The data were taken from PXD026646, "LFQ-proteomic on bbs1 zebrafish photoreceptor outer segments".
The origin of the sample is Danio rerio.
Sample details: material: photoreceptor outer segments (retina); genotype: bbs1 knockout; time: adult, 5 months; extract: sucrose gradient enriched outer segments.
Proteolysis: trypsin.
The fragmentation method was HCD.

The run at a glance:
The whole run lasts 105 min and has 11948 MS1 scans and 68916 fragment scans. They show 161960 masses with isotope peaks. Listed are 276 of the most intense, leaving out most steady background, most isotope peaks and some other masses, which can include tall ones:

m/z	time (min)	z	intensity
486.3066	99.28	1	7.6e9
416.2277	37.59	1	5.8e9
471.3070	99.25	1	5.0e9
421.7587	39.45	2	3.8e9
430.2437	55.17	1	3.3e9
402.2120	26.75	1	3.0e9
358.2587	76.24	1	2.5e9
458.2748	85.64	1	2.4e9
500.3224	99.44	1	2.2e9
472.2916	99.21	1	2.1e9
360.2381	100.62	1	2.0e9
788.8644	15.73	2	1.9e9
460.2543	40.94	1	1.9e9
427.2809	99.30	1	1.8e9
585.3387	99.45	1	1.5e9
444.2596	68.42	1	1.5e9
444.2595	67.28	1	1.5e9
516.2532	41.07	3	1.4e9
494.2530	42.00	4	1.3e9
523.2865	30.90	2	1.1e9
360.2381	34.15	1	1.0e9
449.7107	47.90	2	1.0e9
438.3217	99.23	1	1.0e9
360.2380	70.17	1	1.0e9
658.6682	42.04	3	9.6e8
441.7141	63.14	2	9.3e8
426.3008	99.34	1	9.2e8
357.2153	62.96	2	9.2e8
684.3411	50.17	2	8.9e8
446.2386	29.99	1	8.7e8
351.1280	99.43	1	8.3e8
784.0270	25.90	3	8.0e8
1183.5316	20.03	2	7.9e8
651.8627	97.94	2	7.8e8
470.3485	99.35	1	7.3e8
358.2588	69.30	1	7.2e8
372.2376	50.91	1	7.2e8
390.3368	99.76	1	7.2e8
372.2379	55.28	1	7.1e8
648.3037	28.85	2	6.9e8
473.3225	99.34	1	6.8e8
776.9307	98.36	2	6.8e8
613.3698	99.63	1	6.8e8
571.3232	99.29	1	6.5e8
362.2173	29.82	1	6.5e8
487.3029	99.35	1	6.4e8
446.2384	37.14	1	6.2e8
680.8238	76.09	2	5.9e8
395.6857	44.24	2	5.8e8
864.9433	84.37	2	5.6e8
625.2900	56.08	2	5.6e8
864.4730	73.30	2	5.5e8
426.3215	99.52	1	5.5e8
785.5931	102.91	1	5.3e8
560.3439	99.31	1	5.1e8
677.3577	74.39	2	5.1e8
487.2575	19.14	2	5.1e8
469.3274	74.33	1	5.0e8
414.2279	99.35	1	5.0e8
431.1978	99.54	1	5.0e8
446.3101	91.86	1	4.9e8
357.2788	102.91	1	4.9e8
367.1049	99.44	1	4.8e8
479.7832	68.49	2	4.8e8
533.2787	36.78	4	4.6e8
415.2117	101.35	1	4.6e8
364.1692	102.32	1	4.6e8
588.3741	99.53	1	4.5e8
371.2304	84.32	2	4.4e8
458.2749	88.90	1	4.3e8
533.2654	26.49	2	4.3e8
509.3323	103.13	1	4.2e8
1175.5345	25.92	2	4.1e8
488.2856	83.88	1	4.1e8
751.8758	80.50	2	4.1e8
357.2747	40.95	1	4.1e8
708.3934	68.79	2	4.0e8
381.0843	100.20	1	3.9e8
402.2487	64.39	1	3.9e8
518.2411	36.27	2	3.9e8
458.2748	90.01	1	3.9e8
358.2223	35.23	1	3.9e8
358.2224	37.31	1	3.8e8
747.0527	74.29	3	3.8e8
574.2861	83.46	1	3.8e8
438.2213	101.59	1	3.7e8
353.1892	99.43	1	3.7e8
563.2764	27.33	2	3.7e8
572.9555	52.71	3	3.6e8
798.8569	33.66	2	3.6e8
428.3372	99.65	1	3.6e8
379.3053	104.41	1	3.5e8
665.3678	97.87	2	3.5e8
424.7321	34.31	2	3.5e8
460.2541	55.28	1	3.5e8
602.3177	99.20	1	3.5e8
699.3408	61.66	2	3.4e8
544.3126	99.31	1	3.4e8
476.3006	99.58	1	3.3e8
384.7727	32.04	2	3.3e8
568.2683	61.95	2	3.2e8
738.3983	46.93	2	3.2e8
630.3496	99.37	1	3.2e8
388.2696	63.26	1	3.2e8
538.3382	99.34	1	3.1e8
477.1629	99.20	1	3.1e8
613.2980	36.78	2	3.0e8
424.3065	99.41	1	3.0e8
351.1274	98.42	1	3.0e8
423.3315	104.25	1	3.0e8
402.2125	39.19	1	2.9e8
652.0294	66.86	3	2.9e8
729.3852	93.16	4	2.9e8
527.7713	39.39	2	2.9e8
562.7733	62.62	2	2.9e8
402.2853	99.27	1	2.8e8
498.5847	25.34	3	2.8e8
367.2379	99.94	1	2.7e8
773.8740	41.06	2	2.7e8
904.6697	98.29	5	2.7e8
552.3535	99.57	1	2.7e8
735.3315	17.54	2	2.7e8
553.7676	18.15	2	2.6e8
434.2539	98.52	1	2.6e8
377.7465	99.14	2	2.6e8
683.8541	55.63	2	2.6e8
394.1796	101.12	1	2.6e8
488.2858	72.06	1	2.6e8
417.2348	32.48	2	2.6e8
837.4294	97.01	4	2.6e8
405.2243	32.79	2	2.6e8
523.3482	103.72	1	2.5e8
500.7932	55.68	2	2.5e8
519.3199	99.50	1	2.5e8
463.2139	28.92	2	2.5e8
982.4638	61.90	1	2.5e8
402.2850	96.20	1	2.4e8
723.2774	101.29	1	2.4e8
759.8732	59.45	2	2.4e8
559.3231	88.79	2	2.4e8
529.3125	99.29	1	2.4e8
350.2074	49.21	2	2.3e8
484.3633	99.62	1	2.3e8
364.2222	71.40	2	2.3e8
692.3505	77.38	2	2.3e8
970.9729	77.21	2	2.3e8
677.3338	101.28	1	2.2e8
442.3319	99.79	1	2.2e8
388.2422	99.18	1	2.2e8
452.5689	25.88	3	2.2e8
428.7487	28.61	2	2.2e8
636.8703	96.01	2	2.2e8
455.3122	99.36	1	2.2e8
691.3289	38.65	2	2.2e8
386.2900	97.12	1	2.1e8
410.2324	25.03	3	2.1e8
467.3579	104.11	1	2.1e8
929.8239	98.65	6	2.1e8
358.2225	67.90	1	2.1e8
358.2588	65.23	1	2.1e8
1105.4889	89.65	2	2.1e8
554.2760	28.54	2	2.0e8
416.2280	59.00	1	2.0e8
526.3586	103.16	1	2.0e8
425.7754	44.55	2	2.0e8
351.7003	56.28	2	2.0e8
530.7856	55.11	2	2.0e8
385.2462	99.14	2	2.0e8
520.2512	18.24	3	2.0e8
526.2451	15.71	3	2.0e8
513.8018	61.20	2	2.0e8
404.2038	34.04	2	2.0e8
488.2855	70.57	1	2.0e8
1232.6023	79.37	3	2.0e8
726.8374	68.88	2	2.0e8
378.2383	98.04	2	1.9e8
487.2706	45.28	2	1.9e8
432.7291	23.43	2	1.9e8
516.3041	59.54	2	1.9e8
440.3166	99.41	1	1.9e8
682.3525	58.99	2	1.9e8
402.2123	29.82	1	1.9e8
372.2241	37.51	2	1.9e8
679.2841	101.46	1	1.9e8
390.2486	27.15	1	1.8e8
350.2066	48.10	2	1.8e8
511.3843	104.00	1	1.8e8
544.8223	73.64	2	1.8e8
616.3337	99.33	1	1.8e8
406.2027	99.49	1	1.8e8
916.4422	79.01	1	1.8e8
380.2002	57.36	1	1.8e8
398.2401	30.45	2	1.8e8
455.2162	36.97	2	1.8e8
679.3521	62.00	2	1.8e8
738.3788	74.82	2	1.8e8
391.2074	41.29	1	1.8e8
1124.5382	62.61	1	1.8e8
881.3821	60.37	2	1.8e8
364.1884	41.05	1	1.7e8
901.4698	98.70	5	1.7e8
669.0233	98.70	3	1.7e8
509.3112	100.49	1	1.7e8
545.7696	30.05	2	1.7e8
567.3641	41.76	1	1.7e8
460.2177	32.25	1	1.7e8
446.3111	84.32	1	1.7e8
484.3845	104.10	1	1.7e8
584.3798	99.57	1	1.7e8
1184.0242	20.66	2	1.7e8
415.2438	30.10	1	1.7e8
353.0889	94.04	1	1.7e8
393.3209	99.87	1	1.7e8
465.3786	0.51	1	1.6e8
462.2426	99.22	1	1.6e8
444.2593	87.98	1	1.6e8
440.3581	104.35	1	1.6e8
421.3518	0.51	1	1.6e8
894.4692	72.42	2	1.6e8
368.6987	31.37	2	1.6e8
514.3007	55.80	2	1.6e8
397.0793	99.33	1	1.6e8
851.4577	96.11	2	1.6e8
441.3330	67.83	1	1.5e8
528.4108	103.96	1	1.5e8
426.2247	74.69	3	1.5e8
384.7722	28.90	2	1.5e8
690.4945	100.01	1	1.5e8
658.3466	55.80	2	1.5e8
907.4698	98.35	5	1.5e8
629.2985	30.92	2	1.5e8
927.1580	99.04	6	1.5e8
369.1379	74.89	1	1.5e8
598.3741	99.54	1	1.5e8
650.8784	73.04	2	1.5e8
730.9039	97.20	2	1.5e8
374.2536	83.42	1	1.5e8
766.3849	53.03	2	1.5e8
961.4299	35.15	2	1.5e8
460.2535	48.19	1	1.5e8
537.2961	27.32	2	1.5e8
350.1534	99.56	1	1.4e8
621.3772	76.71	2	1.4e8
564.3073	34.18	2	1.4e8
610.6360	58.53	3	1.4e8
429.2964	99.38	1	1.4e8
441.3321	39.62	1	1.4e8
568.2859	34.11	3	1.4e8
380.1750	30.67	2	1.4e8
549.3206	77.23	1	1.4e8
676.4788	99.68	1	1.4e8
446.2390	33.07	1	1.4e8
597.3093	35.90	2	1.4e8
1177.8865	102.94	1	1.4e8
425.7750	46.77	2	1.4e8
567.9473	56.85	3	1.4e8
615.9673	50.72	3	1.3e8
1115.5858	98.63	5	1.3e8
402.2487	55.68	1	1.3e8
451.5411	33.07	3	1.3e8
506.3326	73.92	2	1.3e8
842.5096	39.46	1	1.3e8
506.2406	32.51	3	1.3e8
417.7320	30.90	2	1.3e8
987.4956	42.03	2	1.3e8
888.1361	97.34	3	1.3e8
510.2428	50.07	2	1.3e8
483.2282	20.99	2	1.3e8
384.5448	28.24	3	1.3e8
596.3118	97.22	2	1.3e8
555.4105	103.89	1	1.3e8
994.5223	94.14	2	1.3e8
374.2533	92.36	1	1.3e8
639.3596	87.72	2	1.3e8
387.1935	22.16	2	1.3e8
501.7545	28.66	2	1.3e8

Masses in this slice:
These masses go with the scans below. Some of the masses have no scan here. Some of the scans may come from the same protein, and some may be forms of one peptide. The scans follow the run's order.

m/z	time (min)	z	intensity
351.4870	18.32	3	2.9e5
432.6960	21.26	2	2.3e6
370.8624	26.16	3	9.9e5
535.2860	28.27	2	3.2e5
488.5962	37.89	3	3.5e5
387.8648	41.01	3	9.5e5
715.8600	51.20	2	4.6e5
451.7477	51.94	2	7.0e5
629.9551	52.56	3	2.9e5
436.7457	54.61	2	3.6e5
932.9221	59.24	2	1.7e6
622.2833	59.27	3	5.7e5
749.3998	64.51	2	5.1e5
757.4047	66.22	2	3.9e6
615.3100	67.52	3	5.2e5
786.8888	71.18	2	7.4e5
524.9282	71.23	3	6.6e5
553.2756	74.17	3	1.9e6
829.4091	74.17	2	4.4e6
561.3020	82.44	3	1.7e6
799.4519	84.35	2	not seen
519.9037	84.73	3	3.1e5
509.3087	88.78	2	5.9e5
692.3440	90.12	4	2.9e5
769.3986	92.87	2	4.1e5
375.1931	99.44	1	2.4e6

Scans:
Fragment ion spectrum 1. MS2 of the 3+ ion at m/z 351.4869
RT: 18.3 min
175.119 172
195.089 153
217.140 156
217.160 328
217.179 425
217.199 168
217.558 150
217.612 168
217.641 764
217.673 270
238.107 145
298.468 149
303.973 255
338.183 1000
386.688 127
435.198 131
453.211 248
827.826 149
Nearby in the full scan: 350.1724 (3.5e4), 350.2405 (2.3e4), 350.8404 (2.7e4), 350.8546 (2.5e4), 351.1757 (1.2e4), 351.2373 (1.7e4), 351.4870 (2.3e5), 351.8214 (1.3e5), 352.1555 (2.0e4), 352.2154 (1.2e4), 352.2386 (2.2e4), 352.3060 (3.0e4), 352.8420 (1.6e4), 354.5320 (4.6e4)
Best candidate: DTHVM(+15.99)DYR
Probability correct: 0.80
Other candidates: something unlisted - 0.20
Protein: Proteasome activator complex subunit 2 (psme2, Q9PUC4), if the peptide is right
Peak annotations: 175.12 y1, 338.18 y2, 435.20 b4-18, 453.21 b4

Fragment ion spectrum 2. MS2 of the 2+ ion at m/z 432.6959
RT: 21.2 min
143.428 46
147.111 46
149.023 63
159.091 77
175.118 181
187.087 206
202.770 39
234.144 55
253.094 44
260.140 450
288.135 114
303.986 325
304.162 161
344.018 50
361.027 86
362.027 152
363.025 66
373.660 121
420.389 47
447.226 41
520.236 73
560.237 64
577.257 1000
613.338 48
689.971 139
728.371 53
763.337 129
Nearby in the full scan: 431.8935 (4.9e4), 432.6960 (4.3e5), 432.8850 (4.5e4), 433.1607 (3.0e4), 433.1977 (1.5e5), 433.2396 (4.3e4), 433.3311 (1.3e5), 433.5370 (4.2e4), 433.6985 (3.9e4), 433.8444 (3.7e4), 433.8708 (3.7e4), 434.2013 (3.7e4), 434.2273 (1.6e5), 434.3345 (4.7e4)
Best candidate: TWGSEER
Probability correct: 0.99
Protein: Galectin (lgals9l1, Q6PBV2)
Peak annotations: 159.09 immonium W, 175.12 y1, 260.14 a2, 288.14 b2, 304.16 y2, 373.66 y6-17^2, 520.24 y4, 560.24 y5-17, 577.26 y5, 763.34 y6

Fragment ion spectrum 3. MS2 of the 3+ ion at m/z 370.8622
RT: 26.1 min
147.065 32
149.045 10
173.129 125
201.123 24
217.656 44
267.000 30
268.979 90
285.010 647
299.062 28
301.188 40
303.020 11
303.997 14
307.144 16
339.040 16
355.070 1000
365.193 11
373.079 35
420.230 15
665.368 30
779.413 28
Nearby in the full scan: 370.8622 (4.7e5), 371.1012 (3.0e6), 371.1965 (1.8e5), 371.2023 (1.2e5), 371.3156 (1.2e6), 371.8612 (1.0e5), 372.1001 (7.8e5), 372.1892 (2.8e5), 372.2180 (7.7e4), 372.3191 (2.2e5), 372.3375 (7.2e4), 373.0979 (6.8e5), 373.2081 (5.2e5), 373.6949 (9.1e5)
Best candidate: TVMNGGLHPGK
Probability correct: 0.90
Protein: Galectin (lgals9l1, Q6PBV2)
Peak annotations: 173.13 a2, 201.12 b2, 301.19 y3, 365.19 precursor-17^3, 665.37 y7, 779.41 y8

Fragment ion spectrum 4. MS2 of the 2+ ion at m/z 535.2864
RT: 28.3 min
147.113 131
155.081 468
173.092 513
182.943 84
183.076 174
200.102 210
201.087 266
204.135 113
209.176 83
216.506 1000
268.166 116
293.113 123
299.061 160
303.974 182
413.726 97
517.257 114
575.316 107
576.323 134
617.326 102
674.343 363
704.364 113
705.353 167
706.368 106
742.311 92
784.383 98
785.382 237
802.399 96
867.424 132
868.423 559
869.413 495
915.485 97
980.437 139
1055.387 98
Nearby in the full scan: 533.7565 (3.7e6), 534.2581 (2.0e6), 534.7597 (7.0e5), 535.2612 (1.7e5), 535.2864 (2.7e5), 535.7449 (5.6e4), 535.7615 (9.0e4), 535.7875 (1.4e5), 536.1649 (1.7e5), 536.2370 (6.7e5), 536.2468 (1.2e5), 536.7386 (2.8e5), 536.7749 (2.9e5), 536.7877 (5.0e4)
Best candidate: GPIQGGLQDGK
Probability correct: 0.99
Protein: Galectin (lgals9l1, Q6PBV2)
Peak annotations: 147.11 y1, 155.08 b2, 204.14 y2, 268.17 b3, 617.33 y6, 674.34 y7, 784.38 y8-18, 785.38 y8-17, 802.40 y8, 915.49 y9

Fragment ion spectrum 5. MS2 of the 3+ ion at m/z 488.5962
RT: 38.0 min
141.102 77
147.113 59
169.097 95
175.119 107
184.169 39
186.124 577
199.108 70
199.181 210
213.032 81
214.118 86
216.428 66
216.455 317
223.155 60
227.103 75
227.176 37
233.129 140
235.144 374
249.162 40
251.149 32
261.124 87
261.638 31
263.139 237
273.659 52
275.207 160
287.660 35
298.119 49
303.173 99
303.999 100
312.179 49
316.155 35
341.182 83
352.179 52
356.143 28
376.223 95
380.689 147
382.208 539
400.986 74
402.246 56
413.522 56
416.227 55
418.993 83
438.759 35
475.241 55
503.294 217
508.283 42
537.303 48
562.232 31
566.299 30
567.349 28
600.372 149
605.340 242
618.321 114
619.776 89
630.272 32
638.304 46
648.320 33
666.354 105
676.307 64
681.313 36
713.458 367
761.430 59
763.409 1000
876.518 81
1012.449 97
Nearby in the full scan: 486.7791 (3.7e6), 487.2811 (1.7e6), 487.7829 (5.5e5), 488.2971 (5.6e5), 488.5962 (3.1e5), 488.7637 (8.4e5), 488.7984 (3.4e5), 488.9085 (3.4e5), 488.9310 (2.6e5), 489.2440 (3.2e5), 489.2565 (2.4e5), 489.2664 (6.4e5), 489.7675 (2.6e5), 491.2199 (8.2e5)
Best candidate: HIVSHEGVPGLYR
Probability correct: 0.90
Protein: Calcium-binding mitochondrial carrier protein SCaMC-3b (slc25a23b, Q5PNM8)
Peak annotations: 175.12 y1, 223.16 a2, 251.15 b2, 287.66 b5^2, 303.17 y5^2, 352.18 b6^2, 380.69 b7^2, 508.28 y4, 605.34 y5, 761.43 y7

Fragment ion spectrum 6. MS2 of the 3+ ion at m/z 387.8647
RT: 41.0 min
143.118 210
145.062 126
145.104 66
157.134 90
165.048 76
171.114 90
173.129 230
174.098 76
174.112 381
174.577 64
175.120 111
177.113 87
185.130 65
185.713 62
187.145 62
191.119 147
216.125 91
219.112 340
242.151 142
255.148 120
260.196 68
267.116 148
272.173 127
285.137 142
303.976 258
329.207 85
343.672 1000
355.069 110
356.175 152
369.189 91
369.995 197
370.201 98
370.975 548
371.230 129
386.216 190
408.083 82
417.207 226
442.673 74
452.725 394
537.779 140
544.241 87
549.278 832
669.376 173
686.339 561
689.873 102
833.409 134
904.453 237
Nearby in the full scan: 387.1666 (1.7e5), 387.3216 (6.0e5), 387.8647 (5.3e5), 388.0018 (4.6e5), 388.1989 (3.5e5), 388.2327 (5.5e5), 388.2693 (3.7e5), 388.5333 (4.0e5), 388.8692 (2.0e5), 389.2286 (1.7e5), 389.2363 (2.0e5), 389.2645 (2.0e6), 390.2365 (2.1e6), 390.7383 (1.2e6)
Best candidate: SGIAFHYNPR
Probability correct: 0.99
Protein: Galectin (lgals9l1, Q6PBV2)
Peak annotations: 143.12 internal GI-28, 145.06 b2, 157.13 internal IA-28, 171.11 internal GI, 175.12 y1, 185.13 internal IA, 191.12 internal AF-28, 219.11 internal AF, 242.15 internal GIA, 255.15 y2-17, 272.17 y2, 285.14 internal FH, 343.67 y5^2, 356.18 internal AFH, 369.19 y3-17, 386.22 y3, 417.21 y6^2, 452.73 y7^2, 537.78 y9^2, 549.28 y4, 686.34 y5, 833.41 y6, 904.45 y7

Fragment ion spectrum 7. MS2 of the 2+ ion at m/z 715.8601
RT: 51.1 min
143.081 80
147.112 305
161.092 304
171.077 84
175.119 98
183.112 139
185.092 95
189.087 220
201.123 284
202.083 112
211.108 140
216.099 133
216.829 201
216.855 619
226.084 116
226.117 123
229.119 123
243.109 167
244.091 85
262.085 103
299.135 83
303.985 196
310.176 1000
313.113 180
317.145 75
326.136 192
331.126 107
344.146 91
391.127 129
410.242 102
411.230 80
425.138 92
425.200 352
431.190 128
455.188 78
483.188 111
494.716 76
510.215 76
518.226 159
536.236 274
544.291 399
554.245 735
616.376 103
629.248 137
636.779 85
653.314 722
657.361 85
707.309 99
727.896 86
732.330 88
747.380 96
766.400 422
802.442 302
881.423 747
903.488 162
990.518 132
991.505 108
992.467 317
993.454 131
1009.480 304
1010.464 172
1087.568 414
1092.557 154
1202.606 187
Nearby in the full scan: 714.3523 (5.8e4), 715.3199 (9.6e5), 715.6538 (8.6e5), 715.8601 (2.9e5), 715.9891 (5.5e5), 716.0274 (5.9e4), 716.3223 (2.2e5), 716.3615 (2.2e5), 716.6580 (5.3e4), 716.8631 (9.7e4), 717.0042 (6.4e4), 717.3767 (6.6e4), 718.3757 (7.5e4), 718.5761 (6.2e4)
Best candidate: EVDPSTGELQSLR
Probability correct: 0.99
Protein: Protein ref(2)P (sqstm1, F1Q5Z8)
Peak annotations: 175.12 y1, 201.12 a2, 211.11 b2-18, 229.12 b2, 326.14 b3-18, 344.15 b3, 510.22 b5-18, 544.29 y10^2, 616.38 y5, 802.44 y7, 903.49 y8, 990.52 y9, 1087.57 y10, 1202.61 y11
Likely interfering peptide: TSQNSELNNM(+15.99)QDLVEDYK (3+, m/z 715.32): 147.11 y1, 189.09 b2, 310.18 y2, 317.15 b3, 425.20 y3, 431.19 b4, 554.25 y4, 653.31 y5, 766.40 y6, 881.42 y7, 1009.48 y8

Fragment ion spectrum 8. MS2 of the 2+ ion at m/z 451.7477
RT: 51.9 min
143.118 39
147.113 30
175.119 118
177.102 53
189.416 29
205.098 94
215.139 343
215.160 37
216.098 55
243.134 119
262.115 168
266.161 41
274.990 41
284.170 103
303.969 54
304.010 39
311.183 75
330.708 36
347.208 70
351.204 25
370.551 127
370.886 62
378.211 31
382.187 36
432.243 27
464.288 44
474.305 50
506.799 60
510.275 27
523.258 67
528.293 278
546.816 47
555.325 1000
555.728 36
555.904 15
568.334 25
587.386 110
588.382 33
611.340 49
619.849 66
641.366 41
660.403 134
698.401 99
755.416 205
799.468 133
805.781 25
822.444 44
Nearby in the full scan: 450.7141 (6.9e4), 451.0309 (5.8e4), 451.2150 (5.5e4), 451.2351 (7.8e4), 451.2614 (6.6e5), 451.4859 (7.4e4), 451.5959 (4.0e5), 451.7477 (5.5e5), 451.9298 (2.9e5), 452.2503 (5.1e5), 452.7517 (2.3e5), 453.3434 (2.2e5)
Best candidate: FGGLPFHK
Probability correct: 0.99
Protein: Galectin (lgals9l1, Q6PBV2)
Peak annotations: 147.11 y1, 177.10 a2, 205.10 b2, 262.12 b3, 266.16 y2-18, 284.17 y2, 378.21 y7^2, 382.19 internal PFH, 528.29 y4, 641.37 y5, 698.40 y6, 755.42 y7

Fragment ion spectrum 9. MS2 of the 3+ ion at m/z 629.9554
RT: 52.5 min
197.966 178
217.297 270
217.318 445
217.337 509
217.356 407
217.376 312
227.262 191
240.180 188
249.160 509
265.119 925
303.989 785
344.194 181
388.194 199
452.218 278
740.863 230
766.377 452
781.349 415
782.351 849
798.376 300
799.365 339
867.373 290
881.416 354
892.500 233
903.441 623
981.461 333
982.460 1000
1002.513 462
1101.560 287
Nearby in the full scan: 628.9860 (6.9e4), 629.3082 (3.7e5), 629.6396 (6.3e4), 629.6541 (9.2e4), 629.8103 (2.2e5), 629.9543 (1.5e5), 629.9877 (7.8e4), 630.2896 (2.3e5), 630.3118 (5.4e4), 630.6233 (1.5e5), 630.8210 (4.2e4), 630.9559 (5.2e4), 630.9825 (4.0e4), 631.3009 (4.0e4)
Best candidate: YEDTDYVVHNSYLNR
Probability correct: 0.90
Protein: a variant or close relative of Galectin (lgals9l1, Q6PBV2)
Peak annotations: 265.12 a2, 452.22 y7^2, 740.86 y12^2, 766.38 y6, 798.38 y13^2, 903.44 y7, 1002.51 y8, 1101.56 y9

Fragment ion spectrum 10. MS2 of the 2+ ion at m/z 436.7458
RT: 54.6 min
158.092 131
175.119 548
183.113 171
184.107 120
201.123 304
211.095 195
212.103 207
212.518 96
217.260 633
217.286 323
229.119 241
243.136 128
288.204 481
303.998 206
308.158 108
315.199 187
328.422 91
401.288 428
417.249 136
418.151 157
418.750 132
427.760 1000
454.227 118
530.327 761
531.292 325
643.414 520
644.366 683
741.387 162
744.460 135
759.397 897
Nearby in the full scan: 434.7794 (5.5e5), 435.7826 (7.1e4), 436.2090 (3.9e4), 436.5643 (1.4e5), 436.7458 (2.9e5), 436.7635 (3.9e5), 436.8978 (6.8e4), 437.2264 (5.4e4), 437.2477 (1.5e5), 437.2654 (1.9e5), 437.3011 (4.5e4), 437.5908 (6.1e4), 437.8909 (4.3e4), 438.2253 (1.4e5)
Best candidate: IDLNELR
Probability correct: 0.95
Protein: Calcium-binding mitochondrial carrier protein SCaMC-3b (slc25a23b, Q5PNM8)
Peak annotations: 158.09 y1-17, 175.12 y1, 201.12 a2, 229.12 b2, 243.14 internal EL, 288.20 y2, 417.25 y3, 531.29 y4, 644.37 y5, 741.39 y6-18, 759.40 y6

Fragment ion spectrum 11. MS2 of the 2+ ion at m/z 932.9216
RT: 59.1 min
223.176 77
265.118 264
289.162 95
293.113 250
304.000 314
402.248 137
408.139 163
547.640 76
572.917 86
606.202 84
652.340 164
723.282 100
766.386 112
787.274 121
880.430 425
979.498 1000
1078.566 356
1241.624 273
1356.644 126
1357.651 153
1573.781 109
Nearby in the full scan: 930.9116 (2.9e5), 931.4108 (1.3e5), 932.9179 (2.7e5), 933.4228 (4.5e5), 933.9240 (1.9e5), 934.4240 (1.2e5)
Best candidate: YEDTDYVVNNSYLNR
Probability correct: 0.99
Protein: Galectin (lgals9l1, Q6PBV2)
Peak annotations: 265.12 a2, 289.16 y2, 293.11 b2, 402.25 y3, 408.14 b3, 606.20 b5-18, 652.34 y5, 766.39 y6, 787.27 b6, 880.43 y7, 979.50 y8, 1078.57 y9, 1241.62 y10, 1356.64 y11, 1357.65 y11 13C

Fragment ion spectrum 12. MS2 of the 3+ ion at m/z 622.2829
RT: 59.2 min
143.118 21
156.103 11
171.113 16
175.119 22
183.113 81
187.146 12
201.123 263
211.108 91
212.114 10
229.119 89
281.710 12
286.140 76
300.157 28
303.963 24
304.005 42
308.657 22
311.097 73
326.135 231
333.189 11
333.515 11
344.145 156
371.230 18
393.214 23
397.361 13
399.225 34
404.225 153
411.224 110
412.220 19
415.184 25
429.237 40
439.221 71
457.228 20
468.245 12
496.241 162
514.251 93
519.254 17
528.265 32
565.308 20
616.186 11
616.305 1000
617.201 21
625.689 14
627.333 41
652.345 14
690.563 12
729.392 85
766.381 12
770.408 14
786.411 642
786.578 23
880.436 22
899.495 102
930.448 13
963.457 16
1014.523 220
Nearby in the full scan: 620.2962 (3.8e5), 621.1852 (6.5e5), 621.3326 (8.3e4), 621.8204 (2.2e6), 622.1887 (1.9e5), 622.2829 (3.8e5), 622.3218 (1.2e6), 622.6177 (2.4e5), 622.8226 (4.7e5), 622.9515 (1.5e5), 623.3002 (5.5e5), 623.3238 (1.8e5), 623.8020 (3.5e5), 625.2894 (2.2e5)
Same neutral mass as scan 11, at another charge and at about the same time. Recurring here: scan 11's y5, y6 and y7.
Best candidate: YEDTDYVVNNSYLNR
Probability correct: 0.90
Protein: Galectin (lgals9l1, Q6PBV2)
Peak annotations: 175.12 y1, 565.31 y4, 652.35 y5, 766.38 y6, 880.44 y7

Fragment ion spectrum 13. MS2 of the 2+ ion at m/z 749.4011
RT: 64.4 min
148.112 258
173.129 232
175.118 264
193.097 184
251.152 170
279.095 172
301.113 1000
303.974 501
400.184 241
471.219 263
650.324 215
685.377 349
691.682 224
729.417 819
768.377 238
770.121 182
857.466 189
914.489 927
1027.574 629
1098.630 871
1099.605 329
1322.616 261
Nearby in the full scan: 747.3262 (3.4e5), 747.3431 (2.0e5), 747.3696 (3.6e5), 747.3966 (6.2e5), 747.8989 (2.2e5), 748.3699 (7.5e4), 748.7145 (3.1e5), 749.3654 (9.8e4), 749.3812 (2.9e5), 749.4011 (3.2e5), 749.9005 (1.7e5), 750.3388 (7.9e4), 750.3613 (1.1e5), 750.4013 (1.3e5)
Best candidate: DGQVALGQPLSDGLK
Probability correct: 0.90
Protein: Synaptic vesicle glycoprotein 2Ca (sv2ca, A2CF25)
Peak annotations: 301.11 b3, 400.18 b4, 471.22 b5, 729.42 y7, 857.47 y8, 914.49 y9, 1027.57 y10, 1098.63 y11

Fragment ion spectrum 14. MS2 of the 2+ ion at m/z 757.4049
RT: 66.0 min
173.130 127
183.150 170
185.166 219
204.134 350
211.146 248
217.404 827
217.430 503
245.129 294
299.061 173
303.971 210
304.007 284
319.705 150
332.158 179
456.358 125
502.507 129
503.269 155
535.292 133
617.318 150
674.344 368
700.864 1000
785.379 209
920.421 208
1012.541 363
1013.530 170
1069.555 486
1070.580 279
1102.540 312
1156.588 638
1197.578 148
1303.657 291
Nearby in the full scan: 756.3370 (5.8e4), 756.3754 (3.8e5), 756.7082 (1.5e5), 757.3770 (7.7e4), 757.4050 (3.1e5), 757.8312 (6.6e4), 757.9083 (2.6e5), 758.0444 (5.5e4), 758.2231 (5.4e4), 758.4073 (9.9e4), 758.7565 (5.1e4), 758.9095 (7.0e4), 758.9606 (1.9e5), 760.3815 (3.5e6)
Compared with scan 4, this peptide measures about 444.24 Da heavier. The peaks in common include scan 4's y2, y6 and y7.
Best candidate: IPFSGPIQGGLQDGK
Probability correct: 0.99
Protein: Galectin (lgals9l1, Q6PBV2)
Peak annotations: 183.15 a2, 204.13 y2, 211.15 b2, 245.13 internal PF, 332.16 internal PFS, 535.29 y11^2, 617.32 y6, 674.34 y7, 700.86 y14^2, 785.38 y8-17, 1012.54 y10, 1069.56 y11, 1156.59 y12, 1303.66 y13

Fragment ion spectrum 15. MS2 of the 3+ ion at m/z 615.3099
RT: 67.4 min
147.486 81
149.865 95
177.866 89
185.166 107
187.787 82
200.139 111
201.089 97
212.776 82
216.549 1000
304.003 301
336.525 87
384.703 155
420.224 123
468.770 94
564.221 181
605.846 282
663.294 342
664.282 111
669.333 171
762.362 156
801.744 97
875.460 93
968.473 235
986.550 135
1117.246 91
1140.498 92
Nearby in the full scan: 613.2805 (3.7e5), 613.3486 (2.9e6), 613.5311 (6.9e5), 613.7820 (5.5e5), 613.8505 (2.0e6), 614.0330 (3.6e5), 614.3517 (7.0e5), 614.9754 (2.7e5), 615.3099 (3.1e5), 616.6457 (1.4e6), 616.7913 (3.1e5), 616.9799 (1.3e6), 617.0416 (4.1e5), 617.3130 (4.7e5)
Best candidate: NRTPAEVAELVVDNC(+57.02)R selected as M+1
Probability correct: 0.90
Protein: Acidic leucine-rich nuclear phosphoprotein 32 family member E (anp32e, Q6NUW5)
Peak annotations: 384.70 b7^2, 420.22 b8^2, 564.22 y4, 663.29 y5, 669.33 b6, 762.36 y6, 968.47 b9

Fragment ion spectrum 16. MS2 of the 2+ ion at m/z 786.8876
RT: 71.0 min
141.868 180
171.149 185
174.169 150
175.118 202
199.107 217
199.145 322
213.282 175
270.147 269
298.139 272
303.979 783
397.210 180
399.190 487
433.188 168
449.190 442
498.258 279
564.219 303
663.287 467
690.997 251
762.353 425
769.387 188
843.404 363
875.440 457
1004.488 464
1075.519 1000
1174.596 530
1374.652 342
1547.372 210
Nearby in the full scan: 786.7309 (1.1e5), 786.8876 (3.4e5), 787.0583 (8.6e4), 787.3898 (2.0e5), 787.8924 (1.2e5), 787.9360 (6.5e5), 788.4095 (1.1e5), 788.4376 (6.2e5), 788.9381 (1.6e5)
Best candidate: TPAEVAELVVDNC(+57.02)R
Probability correct: 0.99
Protein: Acidic leucine-rich nuclear phosphoprotein 32 family member E (anp32e, Q6NUW5)
Peak annotations: 171.15 internal VV-28, 175.12 y1, 199.11 b2, 199.15 internal VV, 270.15 b3, 298.14 internal PAE, 397.21 internal PAEV, 399.19 b4, 449.19 y3, 498.26 b5, 564.22 y4, 663.29 y5, 762.35 y6, 875.44 y7, 1004.49 y8, 1075.52 y9, 1174.60 y10, 1374.65 y12

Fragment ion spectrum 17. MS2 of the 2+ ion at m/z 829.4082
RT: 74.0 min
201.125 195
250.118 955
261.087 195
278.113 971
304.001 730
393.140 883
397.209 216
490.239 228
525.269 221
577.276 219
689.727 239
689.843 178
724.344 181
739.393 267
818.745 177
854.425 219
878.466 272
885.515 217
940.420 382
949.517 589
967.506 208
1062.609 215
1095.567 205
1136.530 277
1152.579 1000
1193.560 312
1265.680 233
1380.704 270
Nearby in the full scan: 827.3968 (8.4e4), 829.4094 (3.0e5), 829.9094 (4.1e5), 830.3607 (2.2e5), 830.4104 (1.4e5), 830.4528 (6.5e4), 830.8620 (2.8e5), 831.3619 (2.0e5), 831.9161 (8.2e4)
Best candidate: NYDIGGALDTIQYSK
Probability correct: 0.99
Protein: Protein ref(2)P (sqstm1, F1Q5Z8)
Peak annotations: 250.12 a2, 261.09 b2-17, 278.11 b2, 393.14 b3, 397.21 y3, 525.27 y4, 739.39 y6, 854.43 y7, 967.51 y8, 1095.57 y10, 1152.58 y11, 1265.68 y12, 1380.70 y13
Likely interfering peptide: GMYDGPVSEFSPMSR (2+, m/z 830.36): 577.28 y5, 724.34 y6, 940.42 y8, 1193.56 y11

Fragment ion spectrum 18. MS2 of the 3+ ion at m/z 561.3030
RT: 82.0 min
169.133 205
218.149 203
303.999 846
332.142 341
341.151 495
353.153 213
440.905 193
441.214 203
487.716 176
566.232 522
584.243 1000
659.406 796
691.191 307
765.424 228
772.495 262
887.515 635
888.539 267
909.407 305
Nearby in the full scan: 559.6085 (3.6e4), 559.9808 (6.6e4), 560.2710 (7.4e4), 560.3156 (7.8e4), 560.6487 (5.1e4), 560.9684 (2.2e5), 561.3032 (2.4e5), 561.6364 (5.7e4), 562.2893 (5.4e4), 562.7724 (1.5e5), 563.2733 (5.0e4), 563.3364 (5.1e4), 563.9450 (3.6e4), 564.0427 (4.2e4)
Best candidate: SGHASSGPIDLTNLLAK selected as M+1
Probability correct: 0.90
Protein: WD repeat and coiled-coil-containing protein (wdcp, Q5RFV8)
Peak annotations: 218.15 y2, 332.14 b8-18^2, 341.15 b8^2, 353.15 b4, 566.23 b7-18, 584.24 b7, 659.41 y6, 772.50 y7, 887.52 y8, 909.41 b10

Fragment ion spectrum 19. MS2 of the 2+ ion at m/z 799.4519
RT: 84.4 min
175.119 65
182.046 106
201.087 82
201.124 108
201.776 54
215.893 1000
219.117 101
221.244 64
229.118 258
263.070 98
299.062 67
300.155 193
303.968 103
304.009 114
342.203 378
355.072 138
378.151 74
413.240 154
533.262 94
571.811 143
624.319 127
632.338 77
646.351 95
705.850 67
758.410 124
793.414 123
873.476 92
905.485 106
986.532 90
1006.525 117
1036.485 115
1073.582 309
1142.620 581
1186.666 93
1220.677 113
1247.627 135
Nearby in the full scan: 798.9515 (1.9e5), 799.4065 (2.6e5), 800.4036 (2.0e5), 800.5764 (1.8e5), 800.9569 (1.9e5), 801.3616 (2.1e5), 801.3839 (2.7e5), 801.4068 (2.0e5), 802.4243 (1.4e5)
Best candidate: DLILPGGSVIVSPSSR selected as M+1
Probability correct: 0.90
Protein: WD repeat and coiled-coil-containing protein (wdcp, Q5RFV8)
Peak annotations: 175.12 y1, 201.12 a2, 229.12 b2, 342.20 b3, 533.26 y5, 571.81 y12^2, 632.34 y6, 1142.62 y12

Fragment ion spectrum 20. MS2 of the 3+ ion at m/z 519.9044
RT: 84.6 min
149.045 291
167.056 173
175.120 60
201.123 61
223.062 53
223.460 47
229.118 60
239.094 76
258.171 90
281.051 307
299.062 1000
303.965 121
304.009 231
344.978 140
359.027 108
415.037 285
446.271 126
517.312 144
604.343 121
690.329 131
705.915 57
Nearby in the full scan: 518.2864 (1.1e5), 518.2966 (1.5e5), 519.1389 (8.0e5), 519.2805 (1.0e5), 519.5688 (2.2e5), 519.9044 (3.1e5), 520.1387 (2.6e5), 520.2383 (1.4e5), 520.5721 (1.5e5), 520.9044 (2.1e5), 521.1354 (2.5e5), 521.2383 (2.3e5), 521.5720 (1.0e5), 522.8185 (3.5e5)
Best candidate: unassigned

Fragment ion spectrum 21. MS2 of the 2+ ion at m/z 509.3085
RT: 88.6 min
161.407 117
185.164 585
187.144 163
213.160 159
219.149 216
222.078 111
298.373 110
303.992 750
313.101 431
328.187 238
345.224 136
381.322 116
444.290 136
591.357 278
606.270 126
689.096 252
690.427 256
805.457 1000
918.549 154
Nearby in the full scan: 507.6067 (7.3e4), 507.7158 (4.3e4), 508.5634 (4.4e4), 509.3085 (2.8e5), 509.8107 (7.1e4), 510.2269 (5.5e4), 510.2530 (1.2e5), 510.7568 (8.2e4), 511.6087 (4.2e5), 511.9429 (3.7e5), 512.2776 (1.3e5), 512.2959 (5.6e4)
Best candidate: VLDVFVGLR
Probability correct: 0.99
Protein: Protein ref(2)P (sqstm1, F1Q5Z8)
Peak annotations: 185.16 a2, 213.16 b2, 328.19 b3, 345.22 y3, 444.29 y4, 591.36 y5, 690.43 y6, 805.46 y7, 918.55 y8

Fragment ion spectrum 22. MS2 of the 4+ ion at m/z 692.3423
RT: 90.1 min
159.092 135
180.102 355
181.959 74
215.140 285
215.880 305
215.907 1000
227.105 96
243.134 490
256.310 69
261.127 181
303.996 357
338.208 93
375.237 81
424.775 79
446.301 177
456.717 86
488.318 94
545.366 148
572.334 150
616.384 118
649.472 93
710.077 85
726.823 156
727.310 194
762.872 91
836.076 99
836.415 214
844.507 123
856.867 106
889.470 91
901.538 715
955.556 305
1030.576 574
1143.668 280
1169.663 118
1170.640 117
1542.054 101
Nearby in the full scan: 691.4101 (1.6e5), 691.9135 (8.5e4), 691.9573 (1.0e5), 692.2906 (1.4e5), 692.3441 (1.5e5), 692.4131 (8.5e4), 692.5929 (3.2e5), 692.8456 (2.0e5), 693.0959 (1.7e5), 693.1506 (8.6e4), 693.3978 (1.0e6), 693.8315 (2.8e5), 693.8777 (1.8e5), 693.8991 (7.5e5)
Best candidate: LM(+15.99)FSSLDHNNDGHIDVPEIQLSLR
Probability correct: 0.90
Protein: Calcium-binding mitochondrial carrier protein SCaMC-3b (slc25a23b, Q5PNM8)
Peak annotations: 261.13 b2, 375.24 y3, 488.32 y4, 616.38 y5, 836.08 y22^3, 836.42 y22^3 13C, 856.87 b15^2, 955.56 y8, 1169.66 y10

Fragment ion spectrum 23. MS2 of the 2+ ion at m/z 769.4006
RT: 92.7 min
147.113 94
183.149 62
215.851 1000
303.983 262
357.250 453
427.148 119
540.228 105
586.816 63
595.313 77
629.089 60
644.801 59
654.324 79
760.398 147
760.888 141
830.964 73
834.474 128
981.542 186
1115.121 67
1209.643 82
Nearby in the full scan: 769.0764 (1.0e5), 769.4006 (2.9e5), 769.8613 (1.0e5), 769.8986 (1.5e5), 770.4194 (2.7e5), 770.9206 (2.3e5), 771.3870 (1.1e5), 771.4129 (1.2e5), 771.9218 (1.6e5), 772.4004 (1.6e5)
Best candidate: QAEDLFSNYIPLK
Probability correct: 0.90
Protein: Proteasome activator complex subunit 2 (psme2, Q9PUC4)
Peak annotations: 147.11 y1, 357.25 y3, 427.15 b4-17, 540.23 b5-17, 760.40 precursor-18^2, 760.89 precursor-17^2, 834.47 y7, 981.54 y8, 1209.64 y10

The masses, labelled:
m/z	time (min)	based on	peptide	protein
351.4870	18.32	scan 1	DTHVM(+15.99)DYR (uncertain)	psme2, if the peptide is right
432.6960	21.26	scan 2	TWGSEER	lgals9l1
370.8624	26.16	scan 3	TVMNGGLHPGK	lgals9l1
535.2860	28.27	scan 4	GPIQGGLQDGK	lgals9l1
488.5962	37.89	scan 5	HIVSHEGVPGLYR	slc25a23b
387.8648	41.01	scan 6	SGIAFHYNPR	lgals9l1
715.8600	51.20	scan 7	EVDPSTGELQSLR	sqstm1
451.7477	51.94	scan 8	FGGLPFHK	lgals9l1
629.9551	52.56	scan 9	YEDTDYVVHNSYLNR	a variant or close relative of lgals9l1
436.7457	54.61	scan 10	IDLNELR	slc25a23b
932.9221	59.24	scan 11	YEDTDYVVNNSYLNR	lgals9l1
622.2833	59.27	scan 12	YEDTDYVVNNSYLNR	lgals9l1
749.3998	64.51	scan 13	DGQVALGQPLSDGLK	sv2ca
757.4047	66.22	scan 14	IPFSGPIQGGLQDGK	lgals9l1
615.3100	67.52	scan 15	NRTPAEVAELVVDNC(+57.02)R selected as M+1	anp32e
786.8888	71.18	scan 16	TPAEVAELVVDNC(+57.02)R	anp32e
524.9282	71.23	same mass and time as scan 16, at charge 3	TPAEVAELVVDNC(+57.02)R	anp32e
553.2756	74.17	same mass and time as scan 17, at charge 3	NYDIGGALDTIQYSK	sqstm1
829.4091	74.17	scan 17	NYDIGGALDTIQYSK	sqstm1
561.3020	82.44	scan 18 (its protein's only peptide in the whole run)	SGHASSGPIDLTNLLAK selected as M+1	wdcp (rests on one peptide)
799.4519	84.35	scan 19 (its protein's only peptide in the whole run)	DLILPGGSVIVSPSSR selected as M+1	wdcp (rests on one peptide)
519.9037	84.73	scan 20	no label	-
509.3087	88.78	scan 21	VLDVFVGLR	sqstm1
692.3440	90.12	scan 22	LM(+15.99)FSSLDHNNDGHIDVPEIQLSLR	slc25a23b
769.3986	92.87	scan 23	QAEDLFSNYIPLK	psme2
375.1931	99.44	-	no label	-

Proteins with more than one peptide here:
- Scans 2, 3, 4, 6, 8, 9, 11, 12 and 14: 8 peptides of Galectin (lgals9l1, Q6PBV2) or of its close relatives.
- Scans 5, 10 and 22: 3 peptides of Calcium-binding mitochondrial carrier protein SCaMC-3b (slc25a23b, Q5PNM8). These scans cover residues 46-52, 98-121 and 438-450 of its 481 residues.
- Scans 7, 17 and 21: 3 peptides of Protein ref(2)P (sqstm1, F1Q5Z8). These scans cover residues 39-47, 349-361 and 432-446 of its 452 residues.
- Scans 15 and 16: 2 peptides of Acidic leucine-rich nuclear phosphoprotein 32 family member E (anp32e, Q6NUW5). These scans cover residues 13-28 of its 250 residues.
- Scans 18 and 19: 2 peptides of WD repeat and coiled-coil-containing protein (wdcp, Q5RFV8). These scans cover residues 272-288 and 464-479 of its 714 residues.